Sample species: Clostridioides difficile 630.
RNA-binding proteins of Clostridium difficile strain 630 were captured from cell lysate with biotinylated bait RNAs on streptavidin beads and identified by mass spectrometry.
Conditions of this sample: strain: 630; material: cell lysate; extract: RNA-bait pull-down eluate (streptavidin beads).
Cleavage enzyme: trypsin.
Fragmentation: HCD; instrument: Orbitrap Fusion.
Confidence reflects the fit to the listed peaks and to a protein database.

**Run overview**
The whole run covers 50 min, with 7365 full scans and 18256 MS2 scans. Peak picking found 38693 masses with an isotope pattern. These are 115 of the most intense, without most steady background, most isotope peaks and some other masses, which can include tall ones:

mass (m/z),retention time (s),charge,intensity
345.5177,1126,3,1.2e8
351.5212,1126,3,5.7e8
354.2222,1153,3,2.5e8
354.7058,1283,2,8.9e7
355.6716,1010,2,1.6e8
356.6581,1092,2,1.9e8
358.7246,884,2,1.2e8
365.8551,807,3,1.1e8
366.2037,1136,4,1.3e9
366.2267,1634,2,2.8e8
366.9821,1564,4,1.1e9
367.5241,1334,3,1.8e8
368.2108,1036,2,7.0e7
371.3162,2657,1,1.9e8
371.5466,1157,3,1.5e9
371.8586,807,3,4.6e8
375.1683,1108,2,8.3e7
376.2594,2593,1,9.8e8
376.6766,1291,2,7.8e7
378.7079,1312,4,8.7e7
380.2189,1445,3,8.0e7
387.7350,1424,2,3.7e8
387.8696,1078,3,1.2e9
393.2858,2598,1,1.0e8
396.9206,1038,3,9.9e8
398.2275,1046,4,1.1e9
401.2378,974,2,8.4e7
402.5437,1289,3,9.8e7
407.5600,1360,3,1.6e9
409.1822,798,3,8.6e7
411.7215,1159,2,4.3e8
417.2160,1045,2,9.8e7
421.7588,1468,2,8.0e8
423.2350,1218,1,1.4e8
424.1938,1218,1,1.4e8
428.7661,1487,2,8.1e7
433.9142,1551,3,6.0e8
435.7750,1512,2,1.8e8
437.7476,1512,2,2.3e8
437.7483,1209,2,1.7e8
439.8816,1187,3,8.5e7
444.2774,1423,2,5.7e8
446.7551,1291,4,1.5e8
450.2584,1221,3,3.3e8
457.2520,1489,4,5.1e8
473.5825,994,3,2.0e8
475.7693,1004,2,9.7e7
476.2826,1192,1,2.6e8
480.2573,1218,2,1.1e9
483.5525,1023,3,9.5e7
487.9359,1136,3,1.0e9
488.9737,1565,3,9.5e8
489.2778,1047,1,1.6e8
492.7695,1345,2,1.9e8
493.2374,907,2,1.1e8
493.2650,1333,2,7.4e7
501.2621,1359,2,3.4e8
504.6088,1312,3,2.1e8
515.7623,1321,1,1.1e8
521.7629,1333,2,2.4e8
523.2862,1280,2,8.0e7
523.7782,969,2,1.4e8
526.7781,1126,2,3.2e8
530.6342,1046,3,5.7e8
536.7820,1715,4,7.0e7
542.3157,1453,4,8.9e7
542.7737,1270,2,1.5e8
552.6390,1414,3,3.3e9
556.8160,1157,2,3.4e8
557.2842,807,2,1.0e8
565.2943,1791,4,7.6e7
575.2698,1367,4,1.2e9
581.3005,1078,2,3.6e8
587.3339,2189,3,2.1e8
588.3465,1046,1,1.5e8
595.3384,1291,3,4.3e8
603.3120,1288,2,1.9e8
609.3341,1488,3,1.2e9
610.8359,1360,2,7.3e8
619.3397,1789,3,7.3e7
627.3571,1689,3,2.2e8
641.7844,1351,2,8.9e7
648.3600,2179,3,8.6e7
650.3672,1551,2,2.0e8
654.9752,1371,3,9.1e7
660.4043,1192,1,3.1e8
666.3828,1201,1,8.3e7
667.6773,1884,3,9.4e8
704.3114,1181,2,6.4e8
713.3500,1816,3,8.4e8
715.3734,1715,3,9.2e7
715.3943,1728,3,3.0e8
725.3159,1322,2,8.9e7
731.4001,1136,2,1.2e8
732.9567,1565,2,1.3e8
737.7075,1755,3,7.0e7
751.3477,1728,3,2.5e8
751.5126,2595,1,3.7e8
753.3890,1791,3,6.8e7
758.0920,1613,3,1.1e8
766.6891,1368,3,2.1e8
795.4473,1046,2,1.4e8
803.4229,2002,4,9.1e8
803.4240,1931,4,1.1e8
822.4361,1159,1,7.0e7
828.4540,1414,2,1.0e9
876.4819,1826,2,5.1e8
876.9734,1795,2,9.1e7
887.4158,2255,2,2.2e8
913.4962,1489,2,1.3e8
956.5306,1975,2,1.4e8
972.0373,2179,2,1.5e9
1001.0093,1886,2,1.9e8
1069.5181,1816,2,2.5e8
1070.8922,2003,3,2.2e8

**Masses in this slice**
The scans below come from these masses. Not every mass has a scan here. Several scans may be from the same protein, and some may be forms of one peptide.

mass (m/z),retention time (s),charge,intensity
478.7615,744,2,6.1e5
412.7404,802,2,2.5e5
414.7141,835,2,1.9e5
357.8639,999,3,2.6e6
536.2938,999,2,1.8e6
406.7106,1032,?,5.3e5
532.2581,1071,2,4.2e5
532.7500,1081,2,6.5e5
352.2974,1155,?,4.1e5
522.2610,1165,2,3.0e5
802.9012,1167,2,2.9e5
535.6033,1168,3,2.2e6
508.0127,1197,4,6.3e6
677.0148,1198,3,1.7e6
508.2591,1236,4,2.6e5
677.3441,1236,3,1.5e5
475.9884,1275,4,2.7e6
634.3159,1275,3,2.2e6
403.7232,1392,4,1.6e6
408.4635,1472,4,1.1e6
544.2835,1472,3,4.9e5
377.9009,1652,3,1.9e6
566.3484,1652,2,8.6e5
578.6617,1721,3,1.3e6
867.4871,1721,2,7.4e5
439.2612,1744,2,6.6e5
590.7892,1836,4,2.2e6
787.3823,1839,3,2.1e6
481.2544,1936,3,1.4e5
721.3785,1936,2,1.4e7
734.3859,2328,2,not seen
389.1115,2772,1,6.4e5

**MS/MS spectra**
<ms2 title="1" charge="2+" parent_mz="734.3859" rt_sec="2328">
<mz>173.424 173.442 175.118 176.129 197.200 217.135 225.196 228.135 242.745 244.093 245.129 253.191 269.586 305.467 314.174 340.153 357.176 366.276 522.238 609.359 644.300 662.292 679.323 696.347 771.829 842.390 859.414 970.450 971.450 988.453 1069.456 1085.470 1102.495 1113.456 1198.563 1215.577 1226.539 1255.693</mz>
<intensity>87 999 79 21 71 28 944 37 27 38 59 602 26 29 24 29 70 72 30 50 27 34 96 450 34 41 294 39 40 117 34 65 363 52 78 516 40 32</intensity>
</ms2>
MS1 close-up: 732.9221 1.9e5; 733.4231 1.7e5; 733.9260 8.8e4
Assignments: y1 +R 175.12 | y5 696.35 | y6 +Y 859.41 | y7 +E 988.45 | y8 +N 1102.50 | y9 +L 1215.58 | b2 +[+26.0157]-IL 253.19 | b3 +L 366.28 | b5 +NE 609.36 | y5-NH3 679.32 | y6-NH3 842.39 | y7-H2O 970.45 | y8-NH3 1085.47 | y9-NH3 1198.56 | a2 225.20 | internal-PF-CO 217.14 | internal-LN 228.14 | internal-NE 244.09 | internal-PF 245.13 | internal-LNE 357.18 | internal-PFYN 522.24 | y7-H2O M+1 971.45
Possible identities: {"[+26.0157]-ILLNEYPFYNR": 0.85, "other": 0.15}

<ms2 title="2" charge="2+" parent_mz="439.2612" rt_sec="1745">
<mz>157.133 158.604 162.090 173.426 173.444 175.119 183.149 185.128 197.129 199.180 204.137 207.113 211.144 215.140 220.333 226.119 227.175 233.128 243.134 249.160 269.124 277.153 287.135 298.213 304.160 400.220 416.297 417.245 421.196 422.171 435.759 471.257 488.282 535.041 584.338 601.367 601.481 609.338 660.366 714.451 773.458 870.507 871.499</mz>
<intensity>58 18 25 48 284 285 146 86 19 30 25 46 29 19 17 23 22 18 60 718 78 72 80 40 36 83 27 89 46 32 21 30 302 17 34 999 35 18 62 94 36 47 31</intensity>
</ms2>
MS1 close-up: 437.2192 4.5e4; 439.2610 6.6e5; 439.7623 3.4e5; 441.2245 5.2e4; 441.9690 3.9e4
Assignments: y1 +R 175.12 | y2 +E 304.16 | y3 +L 417.25 | y4 +A 488.28 | y5 +L 601.37 | y6 +I 714.45 | b2 +YI 277.15 | y2-NH3 287.14 | y3-NH3 400.22 | y4-NH3 471.26 | y5-NH3 584.34 | a2 249.16 | internal-LA-CO 157.13 | internal-LA 185.13 | internal-IL-CO 199.18 | internal-LE-CO 215.14 | internal-IL 227.18 | internal-LE 243.13 | internal-ILA 298.21
Possible identities: {"YILALER": 0.85, "YLLALER": 0.10}

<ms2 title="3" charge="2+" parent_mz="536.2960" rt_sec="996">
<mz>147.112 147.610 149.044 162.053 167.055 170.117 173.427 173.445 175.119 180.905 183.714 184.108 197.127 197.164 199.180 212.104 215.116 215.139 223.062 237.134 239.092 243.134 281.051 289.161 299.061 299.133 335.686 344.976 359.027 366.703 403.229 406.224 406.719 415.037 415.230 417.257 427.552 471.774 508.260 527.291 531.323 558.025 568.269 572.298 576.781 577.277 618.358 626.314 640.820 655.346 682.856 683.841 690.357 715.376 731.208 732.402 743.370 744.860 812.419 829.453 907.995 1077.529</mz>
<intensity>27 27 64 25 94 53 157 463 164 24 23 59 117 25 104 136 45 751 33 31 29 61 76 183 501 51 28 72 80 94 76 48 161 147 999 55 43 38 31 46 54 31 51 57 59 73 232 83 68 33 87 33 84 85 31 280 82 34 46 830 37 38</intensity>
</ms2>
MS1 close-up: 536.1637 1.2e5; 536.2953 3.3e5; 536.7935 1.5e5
Assignments: y1 +R 175.12 | y3 +VE 403.23 | y4 +K 531.32 | y5 +S 618.36 | y6 +N 732.40 | y6 2+ 366.70 | y7 +P 829.45 | y7 2+ 415.23 | y8 2+ +I 471.77 | b2 +EI 243.13 | y6-NH3 715.38 | y7-NH3 812.42 | y7-H2O 2+ 406.22 | y7-NH3 2+ 406.72 | a2 215.14 | p-H2O 2+ 527.29 | internal-PN-CO 184.11 | internal-PN 212.10 | internal-PNS 299.13
Possible identities: {"EIPNSKVER": 0.99}

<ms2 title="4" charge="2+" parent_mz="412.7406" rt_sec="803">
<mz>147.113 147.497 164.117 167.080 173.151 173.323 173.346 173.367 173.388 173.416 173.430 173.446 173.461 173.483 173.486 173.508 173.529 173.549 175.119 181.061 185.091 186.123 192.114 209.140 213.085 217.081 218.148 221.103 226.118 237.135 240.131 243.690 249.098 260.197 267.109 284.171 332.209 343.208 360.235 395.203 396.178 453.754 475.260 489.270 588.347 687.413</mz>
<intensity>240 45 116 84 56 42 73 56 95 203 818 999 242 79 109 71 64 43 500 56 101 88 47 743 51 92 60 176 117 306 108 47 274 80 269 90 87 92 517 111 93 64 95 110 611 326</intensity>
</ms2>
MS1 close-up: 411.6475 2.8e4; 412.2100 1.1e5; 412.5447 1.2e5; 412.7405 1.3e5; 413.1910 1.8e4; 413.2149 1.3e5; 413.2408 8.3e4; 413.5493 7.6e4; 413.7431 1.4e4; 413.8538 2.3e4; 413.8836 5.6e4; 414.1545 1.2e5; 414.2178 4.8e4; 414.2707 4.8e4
Assignments: y1 +R 175.12 | y3 +GK 360.24 | y4 +D 475.26 | y5 +L 588.35 | y6 +V 687.41 | b2 +HV 237.14 | y3-NH3 343.21 | b3-H2O 332.21 | a2 209.14
Possible identities: {"HVLDGKR": 0.90}

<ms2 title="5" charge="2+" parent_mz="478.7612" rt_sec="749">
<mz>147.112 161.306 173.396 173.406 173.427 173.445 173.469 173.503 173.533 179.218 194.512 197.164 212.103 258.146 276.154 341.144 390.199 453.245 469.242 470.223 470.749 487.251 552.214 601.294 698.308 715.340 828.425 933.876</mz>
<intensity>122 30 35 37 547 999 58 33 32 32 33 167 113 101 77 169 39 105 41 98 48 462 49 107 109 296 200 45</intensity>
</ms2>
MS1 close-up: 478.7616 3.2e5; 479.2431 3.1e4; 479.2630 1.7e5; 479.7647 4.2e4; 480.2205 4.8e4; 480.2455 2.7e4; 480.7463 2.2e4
Assignments: y1 +K 147.11 | y2 +E 276.15 | y3 +N 390.20 | y4 +P 487.25 | y5 +N 601.29 | y6 +N 715.34 | y7 +I 828.43 | y2-H2O 258.15 | y4-H2O 469.24 | y4-NH3 470.22 | y6-NH3 698.31 | b4-NH3 453.25 | internal-NP 212.10 | internal-PNE 341.14
Possible identities: {"KINNPNEK": 0.99}

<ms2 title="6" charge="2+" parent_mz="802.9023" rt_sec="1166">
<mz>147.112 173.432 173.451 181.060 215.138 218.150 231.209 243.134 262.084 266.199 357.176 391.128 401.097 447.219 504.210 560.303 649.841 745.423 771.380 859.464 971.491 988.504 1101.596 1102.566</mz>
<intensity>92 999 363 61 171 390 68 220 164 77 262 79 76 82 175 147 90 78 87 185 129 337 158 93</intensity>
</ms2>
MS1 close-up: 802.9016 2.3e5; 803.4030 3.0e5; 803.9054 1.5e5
Assignments: y1 +K 147.11 | y2 +A 218.15 | y4 +ND 447.22 | y5 +I 560.30 | y7 +GK 745.42 | y8 +N 859.46 | y9 +E 988.50 | y10 +I 1101.60 | b2 +IE 243.13 | b3 +N 357.18 | b4 +M[+15.9949] 504.21 | a2 215.14 | internal-NM[+15.9949] 262.08 | internal-ENM[+15.9949] 391.13
Possible identities: {"IENM[+15.9949]IENGKINDAK": 0.99}

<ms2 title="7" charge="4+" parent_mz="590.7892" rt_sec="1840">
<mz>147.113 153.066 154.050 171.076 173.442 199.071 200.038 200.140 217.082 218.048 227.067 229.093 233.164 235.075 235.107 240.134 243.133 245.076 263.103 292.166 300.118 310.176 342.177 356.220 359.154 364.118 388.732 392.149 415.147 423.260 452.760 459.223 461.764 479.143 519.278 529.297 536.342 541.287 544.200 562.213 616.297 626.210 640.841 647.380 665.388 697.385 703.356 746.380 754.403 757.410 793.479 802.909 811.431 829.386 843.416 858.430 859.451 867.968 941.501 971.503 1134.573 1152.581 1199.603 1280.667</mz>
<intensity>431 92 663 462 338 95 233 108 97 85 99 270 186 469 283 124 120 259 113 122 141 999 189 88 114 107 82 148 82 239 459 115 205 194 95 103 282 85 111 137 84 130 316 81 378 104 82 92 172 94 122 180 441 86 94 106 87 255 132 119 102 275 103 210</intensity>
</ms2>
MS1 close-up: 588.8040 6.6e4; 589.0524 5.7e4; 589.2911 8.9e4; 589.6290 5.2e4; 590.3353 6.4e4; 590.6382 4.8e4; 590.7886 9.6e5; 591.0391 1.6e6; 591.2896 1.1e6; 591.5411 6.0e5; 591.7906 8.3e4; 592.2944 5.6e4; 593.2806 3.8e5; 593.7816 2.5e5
Assignments: y1 +K 147.11 | y2 +Y 310.18 | y3 +I 423.26 | y4 +L 536.34 | y5 +E 665.39 | y6 +K 793.48 | y7 2+ +E 461.76 | y8 2+ +D 519.28 | y9 +D 1152.58 | y10 +K 1280.67 | y10 2+ 640.84 | y11 2+ +I 697.39 | y12 2+ +N 754.40 | y13 2+ +N 811.43 | y13 3+ 541.29 | y14 2+ +I 867.97 | y15 2+ +F 941.50 | b2 +SM[+15.9949] 235.08 | b3 +E 364.12 | b4 +D 479.14 | b5 +F 626.21 | y2-H2O 292.17 | y5-H2O 647.38 | y6-NH3 2+ 388.73 | y7-H2O 2+ 452.76 | y9-H2O 1134.57 | y13-NH3 2+ 802.91 | y14-NH3 2+ 859.45 | b2-CH4SO 171.08 | b3-CH4SO 300.12 | b4-CH4SO 415.15 | b5-CH4SO 562.21 | internal-ED-CO 217.08 | internal-ED-H2O 227.07 | internal-NN 229.09 | internal-DF-CO 235.11 | internal-EL 243.13 | internal-ED 245.08 | internal-DF 263.10 | internal-INN 342.18 | internal-ELI 356.22 | internal-KDD 359.15
Possible identities: {"SM[+15.9949]EDFINNIKDDEKELIYK": 0.99}

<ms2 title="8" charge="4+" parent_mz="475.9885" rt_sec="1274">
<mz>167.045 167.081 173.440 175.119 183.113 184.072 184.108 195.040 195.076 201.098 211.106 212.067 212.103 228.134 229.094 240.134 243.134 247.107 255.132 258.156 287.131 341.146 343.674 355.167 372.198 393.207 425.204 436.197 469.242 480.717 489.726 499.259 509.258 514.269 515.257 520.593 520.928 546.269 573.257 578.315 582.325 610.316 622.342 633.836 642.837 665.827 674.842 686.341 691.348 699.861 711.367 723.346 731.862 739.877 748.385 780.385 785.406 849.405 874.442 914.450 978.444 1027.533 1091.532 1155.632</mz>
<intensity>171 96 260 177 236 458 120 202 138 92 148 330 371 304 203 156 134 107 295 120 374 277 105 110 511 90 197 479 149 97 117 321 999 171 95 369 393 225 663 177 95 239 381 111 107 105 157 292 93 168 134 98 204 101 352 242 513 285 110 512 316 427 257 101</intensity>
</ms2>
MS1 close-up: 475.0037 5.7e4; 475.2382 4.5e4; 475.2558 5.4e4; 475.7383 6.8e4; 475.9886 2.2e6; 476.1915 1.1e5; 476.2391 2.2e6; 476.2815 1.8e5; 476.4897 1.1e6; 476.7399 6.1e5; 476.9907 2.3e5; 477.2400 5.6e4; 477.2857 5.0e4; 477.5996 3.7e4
Assignments: y1 +R 175.12 | y3 +NM[+15.9949] 436.20 | y4 +H 573.26 | y4 2+ 287.13 | y5 +L 686.34 | y5 2+ 343.67 | y6 +Y 849.41 | y6 2+ 425.20 | y7 +E 978.44 | y7 2+ 489.73 | y8 +L 1091.53 | y8 2+ 546.27 | y9 2+ +K 610.32 | y10 2+ +E 674.84 | y11 2+ +N 731.86 | y12 2+ +P 780.39 | y12 3+ 520.59 | b2 +IN 228.13 | y2-CH4SO 258.16 | y3-CH4SO 372.20 | y4-CH4SO 509.26 | y4-CH4SO 2+ 255.13 | y5-CH4SO 622.34 | y6-CH4SO 785.41 | y6-CH4SO 2+ 393.21 | y7-CH4SO 914.45 | y7-H2O 2+ 480.72 | y8-CH4SO 1027.53 | y8-CH4SO 2+ 514.27 | y9-CH4SO 1155.63 | y9-CH4SO 2+ 578.32 | y10-CH4SO 2+ 642.84 | y10-H2O 2+ 665.83 | y11-CH4SO 2+ 699.86 | y11-NH3 2+ 723.35 | y12-CH4SO 2+ 748.39 | b2-NH3 211.11 | internal-PNE 341.15 | internal-PNEK 469.24 | internal-PNEKL 582.33 | internal-PNEKLE 711.37 | y12 3+ M+1 520.93
Possible identities: {"INNPNEKLEYLHNM[+15.9949]R": 0.99}

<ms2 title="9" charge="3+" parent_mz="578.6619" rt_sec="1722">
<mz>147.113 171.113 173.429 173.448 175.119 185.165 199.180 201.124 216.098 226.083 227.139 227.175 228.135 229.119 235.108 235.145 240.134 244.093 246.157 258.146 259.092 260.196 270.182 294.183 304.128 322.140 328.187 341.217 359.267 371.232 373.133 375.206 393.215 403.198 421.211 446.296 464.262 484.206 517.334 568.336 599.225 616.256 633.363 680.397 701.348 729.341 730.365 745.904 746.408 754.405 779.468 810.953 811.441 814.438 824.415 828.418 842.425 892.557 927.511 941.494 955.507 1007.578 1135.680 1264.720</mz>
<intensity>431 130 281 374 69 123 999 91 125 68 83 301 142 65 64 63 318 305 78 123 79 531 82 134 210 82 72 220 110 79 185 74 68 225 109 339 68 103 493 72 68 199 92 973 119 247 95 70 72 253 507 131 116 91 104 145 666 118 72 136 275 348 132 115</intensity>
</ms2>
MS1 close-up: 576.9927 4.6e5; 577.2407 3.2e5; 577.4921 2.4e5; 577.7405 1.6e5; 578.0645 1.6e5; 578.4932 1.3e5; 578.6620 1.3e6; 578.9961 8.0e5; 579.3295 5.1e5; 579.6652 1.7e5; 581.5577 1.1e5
Assignments: y1 +K 147.11 | y2 +I 260.20 | y3 +V 359.27 | y4 +S 446.30 | y5 +A 517.33 | y6 +Y 680.40 | y7 +V 779.47 | y8 +I 892.56 | y9 +D 1007.58 | y10 +K 1135.68 | y10 2+ 568.34 | y11 +E 1264.72 | y13 2+ +NE 754.41 | y14 2+ +L 810.95 | b2 +IL 227.18 | b3 +N 341.22 | b7 842.43 | b8 +I 955.51 | y13-NH3 2+ 745.90 | b7-H2O 824.42 | a2 199.18 | a8 927.51 | internal-DI-CO 201.12 | internal-NE-CO 216.10 | internal-NE-H2O 226.08 | internal-LN 228.14 | internal-DI 229.12 | internal-YA 235.11 | internal-EK-H2O 240.13 | internal-NE 244.09 | internal-EK 258.15 | internal-EE 259.09 | internal-YAS-H2O 304.13 | internal-YAS 322.14 | internal-DIV 328.19 | internal-ASVI 371.23 | internal-NEE 373.13 | internal-VYAS 421.21 | y13-NH3 2+ M+1 746.41
Possible identities: {"ILNEEKDIVYASVIK": 0.99}

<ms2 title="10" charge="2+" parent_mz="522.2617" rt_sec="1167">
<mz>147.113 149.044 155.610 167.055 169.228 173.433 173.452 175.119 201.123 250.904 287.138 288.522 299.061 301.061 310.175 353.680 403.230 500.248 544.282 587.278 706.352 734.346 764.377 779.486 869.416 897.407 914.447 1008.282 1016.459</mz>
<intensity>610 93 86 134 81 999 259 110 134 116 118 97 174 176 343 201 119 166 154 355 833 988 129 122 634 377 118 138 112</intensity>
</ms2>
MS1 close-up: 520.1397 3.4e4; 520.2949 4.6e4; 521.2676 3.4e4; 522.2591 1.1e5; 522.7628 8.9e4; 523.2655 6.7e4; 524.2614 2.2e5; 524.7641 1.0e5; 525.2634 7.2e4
Assignments: y1 +K 147.11 | y2 +Y 310.18 | y4 +SF 544.28 | b4 500.25 | b5 +S 587.28 | b6 +F 734.35 | b7 +Y 897.41 | a2 201.12 | a6 706.35 | a7 869.42
Possible identities: {"VERDSFYK": 0.65, "other": 0.35}

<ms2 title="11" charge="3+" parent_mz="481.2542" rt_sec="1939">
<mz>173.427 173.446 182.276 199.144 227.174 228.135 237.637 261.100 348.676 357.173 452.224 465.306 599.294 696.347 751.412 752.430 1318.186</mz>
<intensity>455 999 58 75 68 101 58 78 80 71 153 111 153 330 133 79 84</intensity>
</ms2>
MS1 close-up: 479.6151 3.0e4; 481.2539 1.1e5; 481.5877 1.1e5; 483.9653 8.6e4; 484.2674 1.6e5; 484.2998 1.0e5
Assignments: y3 +YNR 452.22 | y4 +F 599.29 | y5 +P 696.35 | y5 2+ 348.68 | b2 +IL 227.17 | internal-LNE 357.17
Possible identities: {"ILLNEYPFYNR": 0.90}

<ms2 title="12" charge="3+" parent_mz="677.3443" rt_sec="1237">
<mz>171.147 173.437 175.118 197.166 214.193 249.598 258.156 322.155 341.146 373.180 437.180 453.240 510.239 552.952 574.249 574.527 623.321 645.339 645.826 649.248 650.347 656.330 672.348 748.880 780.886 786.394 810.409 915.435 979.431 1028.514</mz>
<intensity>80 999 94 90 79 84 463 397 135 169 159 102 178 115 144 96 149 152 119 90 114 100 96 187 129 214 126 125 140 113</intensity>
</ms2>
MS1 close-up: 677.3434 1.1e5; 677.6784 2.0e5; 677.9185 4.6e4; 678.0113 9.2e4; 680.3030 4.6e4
Assignments: y1 +R 175.12 | y2 +M[+15.9949] 322.16 | y3 +N[+0.9840] 437.18 | y4 +H 574.25 | y7 +EYL 979.43 | y12 2+ 780.89 | b7 810.41 | b11 2+ 672.35 | y2-CH4SO 258.16 | y3-CH4SO 373.18 | y4-CH4SO 510.24 | y5-CH4SO 623.32 | y6-CH4SO 786.39 | y7-CH4SO 915.44 | y8-CH4SO 1028.51 | y12-CH4SO 2+ 748.88 | b4-NH3 453.24 | a2 214.19 | internal-PNE 341.15
Possible identities: {"KINNPNEKLEYLHN[+0.9840]M[+15.9949]R": 0.99}

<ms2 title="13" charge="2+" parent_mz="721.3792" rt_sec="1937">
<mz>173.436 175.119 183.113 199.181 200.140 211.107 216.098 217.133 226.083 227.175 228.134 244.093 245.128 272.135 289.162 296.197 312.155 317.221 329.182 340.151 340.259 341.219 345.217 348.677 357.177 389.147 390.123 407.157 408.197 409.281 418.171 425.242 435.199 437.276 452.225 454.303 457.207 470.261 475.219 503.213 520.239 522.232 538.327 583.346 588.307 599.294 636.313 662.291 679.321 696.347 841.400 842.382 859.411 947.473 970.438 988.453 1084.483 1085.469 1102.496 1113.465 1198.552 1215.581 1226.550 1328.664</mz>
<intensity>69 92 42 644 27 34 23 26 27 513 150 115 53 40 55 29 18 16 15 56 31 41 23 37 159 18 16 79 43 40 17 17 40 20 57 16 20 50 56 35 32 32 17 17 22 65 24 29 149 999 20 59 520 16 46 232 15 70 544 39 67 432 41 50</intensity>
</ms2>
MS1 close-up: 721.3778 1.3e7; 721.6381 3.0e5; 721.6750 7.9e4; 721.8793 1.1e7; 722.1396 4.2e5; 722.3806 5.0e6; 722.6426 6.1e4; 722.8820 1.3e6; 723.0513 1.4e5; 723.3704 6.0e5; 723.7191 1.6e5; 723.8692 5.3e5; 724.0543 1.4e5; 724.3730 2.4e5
Same neutral mass as scan 11, at another charge and at about the same time. Recurring here: that scan's b2, y3, y4, y5 and y5 2+.
Assignments: y1 +R 175.12 | y2 +N 289.16 | y3 +Y 452.23 | y4 +F 599.29 | y5 +P 696.35 | y5 2+ 348.68 | y6 +Y 859.41 | y7 +E 988.45 | y8 +N 1102.50 | y9 +L 1215.58 | y10 +L 1328.66 | b2 +IL 227.18 | b3 +L 340.26 | b4 +N 454.30 | b5 +E 583.35 | y2-NH3 272.14 | y3-NH3 435.20 | y5-NH3 679.32 | y6-NH3 842.38 | y7-H2O 970.44 | y8-H2O 1084.48 | y8-NH3 1085.47 | y9-NH3 1198.55 | b4-NH3 437.28 | a2 199.18 | internal-LN-CO 200.14 | internal-NE-CO 216.10 | internal-PF-CO 217.13 | internal-NE-H2O 226.08 | internal-LN 228.13 | internal-NE 244.09 | internal-PF 245.13 | internal-LLN 341.22 | internal-LNE 357.18 | internal-NEY-H2O 389.15 | internal-NEY 407.16 | internal-LLNE 470.26 | internal-LNEY 520.24 | internal-PFYN 522.23
Possible identities: {"ILLNEYPFYNR": 0.99}

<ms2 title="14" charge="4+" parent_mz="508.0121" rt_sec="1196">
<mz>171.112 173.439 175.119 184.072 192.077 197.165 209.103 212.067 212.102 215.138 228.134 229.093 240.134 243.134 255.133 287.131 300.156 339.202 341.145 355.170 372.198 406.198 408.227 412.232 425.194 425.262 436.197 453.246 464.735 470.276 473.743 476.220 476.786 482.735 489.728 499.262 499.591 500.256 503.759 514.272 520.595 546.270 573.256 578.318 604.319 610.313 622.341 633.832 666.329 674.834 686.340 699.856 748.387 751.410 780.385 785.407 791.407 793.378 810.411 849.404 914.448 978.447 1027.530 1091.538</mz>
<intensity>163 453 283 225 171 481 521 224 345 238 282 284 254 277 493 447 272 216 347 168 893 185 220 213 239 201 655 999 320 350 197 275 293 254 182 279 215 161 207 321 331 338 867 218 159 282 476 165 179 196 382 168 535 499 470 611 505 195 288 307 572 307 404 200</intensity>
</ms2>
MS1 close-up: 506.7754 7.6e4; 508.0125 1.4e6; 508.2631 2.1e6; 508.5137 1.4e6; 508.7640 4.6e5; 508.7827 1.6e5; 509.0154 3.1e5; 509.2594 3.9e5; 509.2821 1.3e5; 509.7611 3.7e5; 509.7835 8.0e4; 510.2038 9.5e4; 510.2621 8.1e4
Relative to scan 12, the neutral mass is about 0.99 Da lighter. Recurring here: that scan's b7 and y1. Moved by the same mass, divided by the ion's charge: that scan's y3 to 436.20, y4 to 573.26, y7 to 978.45, y12 2+ to 780.39.
Assignments: y1 +R 175.12 | y3 +NM[+15.9949] 436.20 | y4 +H 573.26 | y4 2+ 287.13 | y5 +L 686.34 | y6 +Y 849.40 | y7 +E 978.45 | y7 2+ 489.73 | y8 +L 1091.54 | y8 2+ 546.27 | y9 2+ +K 610.31 | y10 2+ +E 674.83 | y12 2+ +PN 780.39 | y12 3+ 520.60 | b4 470.28 | b7 +PNE 810.41 | y3-CH4SO 372.20 | y4-CH4SO 2+ 255.13 | y5-CH4SO 622.34 | y6-CH4SO 785.41 | y7-CH4SO 914.45 | y8-CH4SO 1027.53 | y8-CH4SO 2+ 514.27 | y9-CH4SO 2+ 578.32 | y10-NH3 2+ 666.33 | y12-CH4SO 2+ 748.39 | b3-NH3 339.20 | b4-NH3 453.25 | b7-NH3 793.38 | p-NH3 4+ 503.76 | internal-PNE 341.15 | internal-LEY 406.20
Possible identities: {"KINNPNEKLEYLHNM[+15.9949]R": 0.99}

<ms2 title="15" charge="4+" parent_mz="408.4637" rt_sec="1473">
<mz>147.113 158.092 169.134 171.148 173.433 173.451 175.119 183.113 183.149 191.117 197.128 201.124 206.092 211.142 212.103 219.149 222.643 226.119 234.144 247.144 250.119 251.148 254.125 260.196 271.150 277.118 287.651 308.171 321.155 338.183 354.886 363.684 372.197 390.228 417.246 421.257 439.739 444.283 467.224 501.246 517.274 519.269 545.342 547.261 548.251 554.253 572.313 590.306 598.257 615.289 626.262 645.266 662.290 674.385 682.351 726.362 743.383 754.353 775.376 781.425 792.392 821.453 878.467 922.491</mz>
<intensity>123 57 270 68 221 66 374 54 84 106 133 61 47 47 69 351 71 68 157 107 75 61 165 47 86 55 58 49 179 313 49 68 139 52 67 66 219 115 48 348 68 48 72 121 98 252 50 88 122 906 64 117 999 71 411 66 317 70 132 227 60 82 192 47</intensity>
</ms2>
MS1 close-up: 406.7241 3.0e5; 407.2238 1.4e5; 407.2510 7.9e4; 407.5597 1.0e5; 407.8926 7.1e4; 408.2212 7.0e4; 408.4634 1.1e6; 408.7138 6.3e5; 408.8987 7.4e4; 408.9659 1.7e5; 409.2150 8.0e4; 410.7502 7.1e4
Assignments: y1 +R 175.12 | y2 +Y 338.18 | y3 +Y 501.25 | y4 +N 615.29 | y5 +K 743.38 | y5 2+ 372.20 | b6 775.38 | y1-NH3 158.09 | y2-NH3 321.16 | y4-NH3 598.26 | y5-NH3 726.36 | y5-NH3 2+ 363.68 | internal-NRFE 547.26
Possible identities: {"LNRFEDIKNYYR": 0.99}
Probably mixed in: FVVPVKSEYR, charge 3, m/z 408.56; its peaks: b2 247.14 | y3 467.22 | y4 554.25 | y5 682.35 | y6 781.43

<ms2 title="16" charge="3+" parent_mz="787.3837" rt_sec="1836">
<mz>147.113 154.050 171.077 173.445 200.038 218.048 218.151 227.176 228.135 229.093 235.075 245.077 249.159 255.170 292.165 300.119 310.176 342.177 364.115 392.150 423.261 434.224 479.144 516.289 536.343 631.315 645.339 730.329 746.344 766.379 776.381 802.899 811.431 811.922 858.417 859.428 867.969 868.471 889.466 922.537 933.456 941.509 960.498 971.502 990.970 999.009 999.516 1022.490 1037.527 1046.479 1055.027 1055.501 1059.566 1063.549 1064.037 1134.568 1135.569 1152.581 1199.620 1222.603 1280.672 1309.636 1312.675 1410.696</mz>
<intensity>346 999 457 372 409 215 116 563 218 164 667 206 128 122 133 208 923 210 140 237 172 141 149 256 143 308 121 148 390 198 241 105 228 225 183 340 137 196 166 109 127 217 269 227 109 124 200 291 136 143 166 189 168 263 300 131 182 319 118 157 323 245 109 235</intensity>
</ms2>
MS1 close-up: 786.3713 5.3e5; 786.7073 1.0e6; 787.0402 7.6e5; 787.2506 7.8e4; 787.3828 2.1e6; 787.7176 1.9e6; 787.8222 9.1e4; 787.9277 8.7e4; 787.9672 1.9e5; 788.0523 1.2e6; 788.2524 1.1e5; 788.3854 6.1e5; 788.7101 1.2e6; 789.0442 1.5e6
Same neutral mass as scan 7, in a different charge state and at about the same time. Recurring here: scan 7's y2, y3, y4, y9, y10, y13 2+, y14 2+ and y15 2+.
Assignments: y1 +K 147.11 | y2 +Y 310.18 | y3 +I 423.26 | y4 +L 536.34 | y7 +EKE 922.54 | y9 +DD 1152.58 | y10 +K 1280.67 | y13 2+ +NNI 811.43 | y14 2+ +I 867.97 | y15 2+ +F 941.51 | y16 2+ +D 999.01 | y17 2+ +E 1063.55 | b2 +SM[+15.9949] 235.08 | b3 +E 364.12 | b4 +D 479.14 | y2-H2O 292.17 | y9-H2O 1134.57 | y17-NH3 2+ 1055.03 | b2-CH4SO 171.08 | b3-CH4SO 300.12 | internal-INN 342.18 | y14 2+ M+1 868.47 | y16 2+ M+1 999.52 | y9-H2O M+1 1135.57
Possible identities: {"SM[+15.9949]EDFINNIKDDEKELIYK": 0.99}

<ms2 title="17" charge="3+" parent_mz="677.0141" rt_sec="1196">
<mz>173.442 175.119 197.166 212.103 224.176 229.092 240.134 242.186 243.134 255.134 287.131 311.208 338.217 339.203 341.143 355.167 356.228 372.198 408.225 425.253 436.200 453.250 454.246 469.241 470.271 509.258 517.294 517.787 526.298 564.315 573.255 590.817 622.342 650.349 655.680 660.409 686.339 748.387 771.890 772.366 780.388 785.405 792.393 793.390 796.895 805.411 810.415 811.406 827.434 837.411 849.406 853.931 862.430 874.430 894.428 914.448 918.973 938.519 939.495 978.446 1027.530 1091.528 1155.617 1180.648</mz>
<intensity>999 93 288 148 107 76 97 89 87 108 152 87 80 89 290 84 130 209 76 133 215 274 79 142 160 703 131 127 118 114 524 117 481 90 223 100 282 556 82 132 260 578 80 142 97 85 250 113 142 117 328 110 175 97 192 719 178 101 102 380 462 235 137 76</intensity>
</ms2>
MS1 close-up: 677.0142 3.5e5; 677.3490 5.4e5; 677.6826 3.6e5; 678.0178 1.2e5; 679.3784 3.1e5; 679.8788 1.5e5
Same neutral mass as scan 14, at another charge and at about the same time. Recurring here: scan 14's y3, y4, y4 2+, y5, y6, y7, y8 and y12 2+.
Assignments: y1 +R 175.12 | y3 +NM[+15.9949] 436.20 | y4 +H 573.26 | y4 2+ 287.13 | y5 +L 686.34 | y6 +Y 849.41 | y7 +E 978.45 | y8 +L 1091.53 | y12 2+ 780.39 | y13 2+ +N 837.41 | y14 2+ +N 894.43 | b2 +KI 242.19 | b3 +N 356.23 | b4 +N 470.27 | b7 +PNE 810.42 | b9 2+ +KL 526.30 | b10 +E 1180.65 | b10 2+ 590.82 | y3-CH4SO 372.20 | y4-CH4SO 509.26 | y4-CH4SO 2+ 255.13 | y5-CH4SO 622.34 | y6-CH4SO 785.41 | y7-CH4SO 914.45 | y8-CH4SO 1027.53 | y12-CH4SO 2+ 748.39 | y13-CH4SO 2+ 805.41 | y14-CH4SO 2+ 862.43 | b2-H2O 224.18 | b3-H2O 338.22 | b3-NH3 339.20 | b4-NH3 453.25 | b7-H2O 792.39 | b7-NH3 793.39 | b9-H2O 2+ 517.29 | b9-NH3 2+ 517.79 | p-CH4SO 3+ 655.68 | internal-PNE 341.14 | internal-PNEK 469.24
Possible identities: {"KINNPNEKLEYLHNM[+15.9949]R": 0.99}

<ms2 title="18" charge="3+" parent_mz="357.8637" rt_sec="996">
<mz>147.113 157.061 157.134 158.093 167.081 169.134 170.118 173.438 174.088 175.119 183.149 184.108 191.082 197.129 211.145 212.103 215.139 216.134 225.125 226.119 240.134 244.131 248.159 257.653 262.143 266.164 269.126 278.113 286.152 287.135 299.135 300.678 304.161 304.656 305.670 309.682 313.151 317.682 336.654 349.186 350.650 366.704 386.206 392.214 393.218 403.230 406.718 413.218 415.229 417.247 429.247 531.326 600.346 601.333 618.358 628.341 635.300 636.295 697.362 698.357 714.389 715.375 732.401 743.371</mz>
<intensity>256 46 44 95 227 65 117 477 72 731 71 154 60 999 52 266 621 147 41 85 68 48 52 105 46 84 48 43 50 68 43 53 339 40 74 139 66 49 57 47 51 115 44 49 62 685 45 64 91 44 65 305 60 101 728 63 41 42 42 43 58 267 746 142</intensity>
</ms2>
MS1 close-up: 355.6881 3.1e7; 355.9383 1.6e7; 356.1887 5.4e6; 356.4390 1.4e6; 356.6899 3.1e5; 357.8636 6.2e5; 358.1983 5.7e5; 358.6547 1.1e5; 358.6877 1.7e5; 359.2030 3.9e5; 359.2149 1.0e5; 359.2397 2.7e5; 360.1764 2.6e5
The same neutral mass as scan 3, at another charge and at about the same time. The peaks in common include that scan's y1, y3, y4, y5, y6, y6 2+ and y7 2+.
Assignments: y1 +R 175.12 | y2 +E 304.16 | y3 +V 403.23 | y4 +K 531.33 | y4 2+ 266.16 | y5 +S 618.36 | y5 2+ 309.68 | y6 +N 732.40 | y6 2+ 366.70 | y7 2+ +P 415.23 | y1-NH3 158.09 | y2-H2O 286.15 | y2-NH3 287.14 | y3-NH3 386.21 | y4-NH3 2+ 257.65 | y5-H2O 600.35 | y5-NH3 601.33 | y5-H2O 2+ 300.68 | y6-H2O 714.39 | y6-NH3 715.38 | y7-NH3 2+ 406.72 | b2-H2O 225.13 | a2 215.14 | internal-IP-CO 183.15 | internal-PN-CO 184.11 | internal-IP 211.15 | internal-PN 212.10 | internal-SK 216.13 | internal-PNS 299.14 | internal-NSKV 429.25
Possible identities: {"EIPNSKVER": 0.99}

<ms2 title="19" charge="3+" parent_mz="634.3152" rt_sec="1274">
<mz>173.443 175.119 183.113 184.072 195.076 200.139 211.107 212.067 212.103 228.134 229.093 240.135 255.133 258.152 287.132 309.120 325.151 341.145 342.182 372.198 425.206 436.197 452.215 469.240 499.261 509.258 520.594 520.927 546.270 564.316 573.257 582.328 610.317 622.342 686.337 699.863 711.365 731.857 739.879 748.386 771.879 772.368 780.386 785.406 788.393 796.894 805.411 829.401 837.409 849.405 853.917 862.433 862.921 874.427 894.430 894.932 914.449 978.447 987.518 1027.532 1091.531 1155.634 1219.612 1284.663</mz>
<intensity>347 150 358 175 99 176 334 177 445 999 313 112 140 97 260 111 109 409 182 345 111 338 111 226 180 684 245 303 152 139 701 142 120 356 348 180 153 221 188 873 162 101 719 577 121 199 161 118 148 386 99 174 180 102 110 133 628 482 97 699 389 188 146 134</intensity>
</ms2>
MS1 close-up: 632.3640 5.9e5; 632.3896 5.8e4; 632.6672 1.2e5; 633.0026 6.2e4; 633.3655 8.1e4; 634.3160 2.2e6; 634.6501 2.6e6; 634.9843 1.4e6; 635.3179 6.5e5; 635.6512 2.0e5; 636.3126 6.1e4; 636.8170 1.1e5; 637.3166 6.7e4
The same neutral mass as scan 8, at another charge and at about the same time. Shared peaks include scan 8's y6 2+, y7, y8, y8 2+, y9 2+, y11 2+, y12 2+ and y12 3+.
Assignments: y1 +R 175.12 | y3 +NM[+15.9949] 436.20 | y4 +H 573.26 | y4 2+ 287.13 | y5 +L 686.34 | y6 +Y 849.41 | y6 2+ 425.21 | y7 +E 978.45 | y8 +L 1091.53 | y8 2+ 546.27 | y9 2+ +K 610.32 | y11 2+ +NE 731.86 | y12 2+ +P 780.39 | y12 3+ 520.59 | y13 2+ +N 837.41 | y14 2+ +N 894.43 | b2 +IN 228.13 | b3 +N 342.18 | y3-CH4SO 372.20 | y4-CH4SO 509.26 | y4-CH4SO 2+ 255.13 | y5-CH4SO 622.34 | y6-CH4SO 785.41 | y7-CH4SO 914.45 | y8-CH4SO 1027.53 | y9-CH4SO 1155.63 | y10-CH4SO 1284.66 | y11-CH4SO 2+ 699.86 | y12-CH4SO 2+ 748.39 | y12-NH3 2+ 771.88 | y13-CH4SO 2+ 805.41 | y14-CH4SO 2+ 862.43 | b2-NH3 211.11 | b3-NH3 325.15 | a2 200.14 | internal-PNE 341.15 | internal-PNEK 469.24 | internal-PNEKL 582.33 | internal-PNEKLE 711.37 | y12 3+ M+1 520.93 | y14 2+ M+1 894.93
Possible identities: {"INNPNEKLEYLHNM[+15.9949]R": 0.99}

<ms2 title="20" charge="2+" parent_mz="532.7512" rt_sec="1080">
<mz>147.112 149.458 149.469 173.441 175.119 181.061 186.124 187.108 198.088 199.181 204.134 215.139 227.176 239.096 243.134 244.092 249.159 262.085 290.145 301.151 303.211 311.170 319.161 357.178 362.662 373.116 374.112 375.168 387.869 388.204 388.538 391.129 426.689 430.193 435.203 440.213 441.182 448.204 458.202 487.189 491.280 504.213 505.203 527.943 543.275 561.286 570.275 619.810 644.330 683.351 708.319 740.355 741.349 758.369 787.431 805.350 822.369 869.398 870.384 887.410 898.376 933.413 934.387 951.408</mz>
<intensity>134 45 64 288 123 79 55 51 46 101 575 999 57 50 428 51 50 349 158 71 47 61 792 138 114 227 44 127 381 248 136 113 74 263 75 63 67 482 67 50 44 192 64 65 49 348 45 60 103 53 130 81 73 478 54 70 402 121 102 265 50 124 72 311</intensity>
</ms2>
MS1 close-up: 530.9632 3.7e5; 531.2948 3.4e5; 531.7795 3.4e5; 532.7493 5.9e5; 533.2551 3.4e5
Against scan 6, this peptide measures about 540.30 Da lighter. The peaks in common include that scan's b2, b3, b4 and y1. Shifted by that mass: that scan's y8 to 319.16 (y3 here), y9 to 448.20 (y4 here), y10 to 561.29 (y5 here).
Assignments: y1 +K 147.11 | y2 +G 204.13 | y3 +N[+0.9840] 319.16 | y4 +E 448.20 | y5 +I 561.29 | y6 +M[+15.9949] 708.32 | y7 +N 822.37 | y8 +E 951.41 | b2 +IE 243.13 | b3 +N 357.18 | b4 +M[+15.9949] 504.21 | y2-H2O 186.12 | y2-NH3 187.11 | y3-H2O 301.15 | y4-H2O 430.19 | y5-H2O 543.28 | y7-CH4SO 758.37 | y7-NH3 805.35 | y8-CH4SO 887.41 | y8-NH3 934.39 | b4-CH4SO 440.21 | b4-NH3 487.19 | a2 215.14 | internal-EN 244.09 | internal-NM[+15.9949] 262.09 | internal-ENM[+15.9949]-H2O 373.12 | internal-NM[+15.9949]I 375.17 | internal-ENM[+15.9949] 391.13
Possible identities: {"IENM[+15.9949]IEN[+0.9840]GK": 0.99}

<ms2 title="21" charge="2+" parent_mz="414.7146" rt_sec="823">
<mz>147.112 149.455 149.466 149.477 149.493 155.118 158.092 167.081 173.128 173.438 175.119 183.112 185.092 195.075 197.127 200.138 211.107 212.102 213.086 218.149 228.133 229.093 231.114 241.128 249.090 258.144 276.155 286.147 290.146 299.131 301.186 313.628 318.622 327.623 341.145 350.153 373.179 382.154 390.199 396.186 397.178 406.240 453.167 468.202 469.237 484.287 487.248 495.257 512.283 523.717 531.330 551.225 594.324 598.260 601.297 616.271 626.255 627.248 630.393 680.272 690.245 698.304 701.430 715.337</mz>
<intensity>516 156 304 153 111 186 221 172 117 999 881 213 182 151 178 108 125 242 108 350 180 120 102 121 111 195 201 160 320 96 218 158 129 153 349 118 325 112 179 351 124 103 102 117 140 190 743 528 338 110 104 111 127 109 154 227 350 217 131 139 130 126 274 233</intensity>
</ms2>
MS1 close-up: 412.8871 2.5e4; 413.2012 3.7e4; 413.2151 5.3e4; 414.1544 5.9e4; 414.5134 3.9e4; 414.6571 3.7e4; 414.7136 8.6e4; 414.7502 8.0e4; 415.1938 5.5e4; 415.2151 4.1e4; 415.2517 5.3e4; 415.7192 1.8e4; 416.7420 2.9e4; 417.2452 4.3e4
Against scan 5, this peptide measures about 128.09 Da lighter. Recurring here: scan 5's y1, y2, y3, y4, y5 and y6.
Assignments: y1 +K 147.11 | y2 +E 276.16 | y3 +N 390.20 | y4 +P 487.25 | y5 +N 601.30 | y6 +N 715.34 | b2 +IN 228.13 | y2-H2O 258.14 | y4-H2O 469.24 | y6-NH3 698.30 | b2-NH3 211.11 | a2 200.14 | internal-PNE 341.15
Possible identities: {"INNPNEK": 0.99}

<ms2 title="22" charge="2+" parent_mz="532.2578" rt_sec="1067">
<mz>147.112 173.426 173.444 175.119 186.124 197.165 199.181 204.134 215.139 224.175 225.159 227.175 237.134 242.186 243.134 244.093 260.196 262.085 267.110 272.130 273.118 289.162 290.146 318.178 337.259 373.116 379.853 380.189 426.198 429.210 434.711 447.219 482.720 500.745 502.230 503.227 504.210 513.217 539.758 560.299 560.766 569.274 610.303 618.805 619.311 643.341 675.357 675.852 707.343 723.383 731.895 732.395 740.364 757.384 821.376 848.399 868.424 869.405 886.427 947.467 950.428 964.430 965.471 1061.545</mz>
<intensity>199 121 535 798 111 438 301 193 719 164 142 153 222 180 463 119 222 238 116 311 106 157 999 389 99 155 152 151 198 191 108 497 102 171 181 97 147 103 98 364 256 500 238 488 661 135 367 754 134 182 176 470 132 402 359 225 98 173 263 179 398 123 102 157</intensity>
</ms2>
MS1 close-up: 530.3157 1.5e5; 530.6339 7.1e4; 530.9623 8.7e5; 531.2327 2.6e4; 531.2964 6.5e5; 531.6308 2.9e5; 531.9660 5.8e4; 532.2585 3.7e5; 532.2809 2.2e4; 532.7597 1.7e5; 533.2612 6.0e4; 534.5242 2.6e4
Compared with scan 20, the neutral mass is about 0.99 Da lighter. Shared peaks include that scan's b2, b4, y1 and y2. Shifted by that mass: that scan's y3 to 318.18, y4 to 447.22, y5 to 560.30, y6 to 707.34, y7 to 821.38.
Assignments: y1 +K 147.11 | y2 +G 204.13 | y3 +N 318.18 | y4 +E 447.22 | y5 +I 560.30 | y6 +M[+15.9949] 707.34 | y7 +N 821.38 | y8 +E 950.43 | b2 +IE 243.13 | b4 +NM[+15.9949] 504.21 | y2-H2O 186.12 | y4-H2O 429.21 | y6-CH4SO 643.34 | y7-CH4SO 757.38 | y8-CH4SO 886.43 | a2 215.14
Possible identities: {"IENM[+15.9949]IENGK": 0.99}

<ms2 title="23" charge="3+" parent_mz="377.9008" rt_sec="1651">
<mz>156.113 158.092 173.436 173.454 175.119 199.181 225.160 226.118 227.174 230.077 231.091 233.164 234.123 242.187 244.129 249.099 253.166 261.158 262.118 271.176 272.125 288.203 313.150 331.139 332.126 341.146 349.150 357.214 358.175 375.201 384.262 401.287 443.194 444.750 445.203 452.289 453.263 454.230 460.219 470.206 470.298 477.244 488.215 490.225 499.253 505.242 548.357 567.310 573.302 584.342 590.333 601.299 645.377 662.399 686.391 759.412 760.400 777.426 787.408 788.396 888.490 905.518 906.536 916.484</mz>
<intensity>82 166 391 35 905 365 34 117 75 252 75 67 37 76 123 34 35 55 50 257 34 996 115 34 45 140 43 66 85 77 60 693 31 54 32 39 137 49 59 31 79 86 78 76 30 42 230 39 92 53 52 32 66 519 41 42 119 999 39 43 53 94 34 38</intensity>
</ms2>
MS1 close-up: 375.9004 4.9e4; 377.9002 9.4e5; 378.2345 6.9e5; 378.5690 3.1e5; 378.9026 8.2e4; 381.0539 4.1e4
Assignments: y1 +R 175.12 | y2 +I 288.20 | y3 +I 401.29 | y4 +F 548.36 | y5 +N 662.40 | y6 +D 777.43 | y7 +K 905.52 | y7 2+ 453.26 | b2 +LL 227.17 | b4 +KD 470.30 | b5 +N 584.34 | y1-NH3 158.09 | y2-NH3 271.18 | y3-NH3 384.26 | y5-NH3 645.38 | y6-H2O 759.41 | y6-NH3 760.40 | y7-NH3 888.49 | y7-NH3 2+ 444.75 | b4-H2O 452.29 | b5-NH3 567.31 | a2 199.18 | internal-DN 230.08 | internal-FI-CO 233.16 | internal-NF-CO 234.12 | internal-LK 242.19 | internal-KD 244.13 | internal-FI 261.16 | internal-NF 262.12 | internal-LKD 357.21 | internal-NFI 375.20 | internal-KDNF 505.24
Possible identities: {"LLKDNFIIR": 0.99}

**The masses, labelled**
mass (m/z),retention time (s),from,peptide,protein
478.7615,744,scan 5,KINNPNEK,Glycosyltransferase (Q18CX6)
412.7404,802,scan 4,HVLDGKR,Glycosyltransferase (Q18CX6)
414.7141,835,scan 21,INNPNEK,Glycosyltransferase (Q18CX6)
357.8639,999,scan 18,EIPNSKVER,Glycosyltransferase (Q18CX6)
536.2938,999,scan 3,EIPNSKVER,Glycosyltransferase (Q18CX6)
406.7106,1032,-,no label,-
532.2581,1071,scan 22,IENM[+15.9949]IENGK,Glycosyltransferase (Q18CX6)
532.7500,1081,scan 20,IENM[+15.9949]IEN[+0.9840]GK,Glycosyltransferase (Q18CX6)
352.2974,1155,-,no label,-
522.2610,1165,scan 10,VERDSFYK (uncertain),"Glycosyltransferase (Q18CX6), if the peptide is right"
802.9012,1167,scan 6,IENM[+15.9949]IENGKINDAK,Glycosyltransferase (Q18CX6)
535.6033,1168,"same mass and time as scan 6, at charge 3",IENM[+15.9949]IENGKINDAK,Glycosyltransferase (Q18CX6)
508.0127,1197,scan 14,KINNPNEKLEYLHNM[+15.9949]R,Glycosyltransferase (Q18CX6)
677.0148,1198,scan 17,KINNPNEKLEYLHNM[+15.9949]R,Glycosyltransferase (Q18CX6)
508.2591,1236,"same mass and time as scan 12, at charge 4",KINNPNEKLEYLHN[+0.9840]M[+15.9949]R,Glycosyltransferase (Q18CX6)
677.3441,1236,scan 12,KINNPNEKLEYLHN[+0.9840]M[+15.9949]R,Glycosyltransferase (Q18CX6)
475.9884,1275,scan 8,INNPNEKLEYLHNM[+15.9949]R,Glycosyltransferase (Q18CX6)
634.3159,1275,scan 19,INNPNEKLEYLHNM[+15.9949]R,Glycosyltransferase (Q18CX6)
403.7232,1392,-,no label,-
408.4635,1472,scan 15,LNRFEDIKNYYR,Glycosyltransferase (Q18CX6)
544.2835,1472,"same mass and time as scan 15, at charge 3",LNRFEDIKNYYR,Glycosyltransferase (Q18CX6)
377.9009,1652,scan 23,LLKDNFIIR,Glycosyltransferase (Q18CX6)
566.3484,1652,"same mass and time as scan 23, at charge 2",LLKDNFIIR,Glycosyltransferase (Q18CX6)
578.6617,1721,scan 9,ILNEEKDIVYASVIK,Glycosyltransferase (Q18CX6)
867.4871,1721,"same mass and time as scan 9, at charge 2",ILNEEKDIVYASVIK,Glycosyltransferase (Q18CX6)
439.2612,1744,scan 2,YILALER,Glycosyltransferase (Q18CX6)
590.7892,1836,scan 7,SM[+15.9949]EDFINNIKDDEKELIYK,Glycosyltransferase (Q18CX6)
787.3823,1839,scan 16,SM[+15.9949]EDFINNIKDDEKELIYK,Glycosyltransferase (Q18CX6)
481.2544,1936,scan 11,ILLNEYPFYNR,Glycosyltransferase (Q18CX6)
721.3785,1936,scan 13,ILLNEYPFYNR,Glycosyltransferase (Q18CX6)
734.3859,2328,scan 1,[+26.0157]-ILLNEYPFYNR,Glycosyltransferase (Q18CX6)
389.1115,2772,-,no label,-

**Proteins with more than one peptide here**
- Scans 1, 2, 3, 4, 5, 6, 7, 8, 9, 11, 12, 13, 14, 15, 16, 17, 18, 19, 20, 21, 22 and 23: 14 peptides of Glycosyltransferase (CD630_02400, Q18CX6). These scans cover residues 369-389, 395-413, 442-456, 483-489, 576-609 and 630-652 of its 713 residues. Scan 10 may belong here too.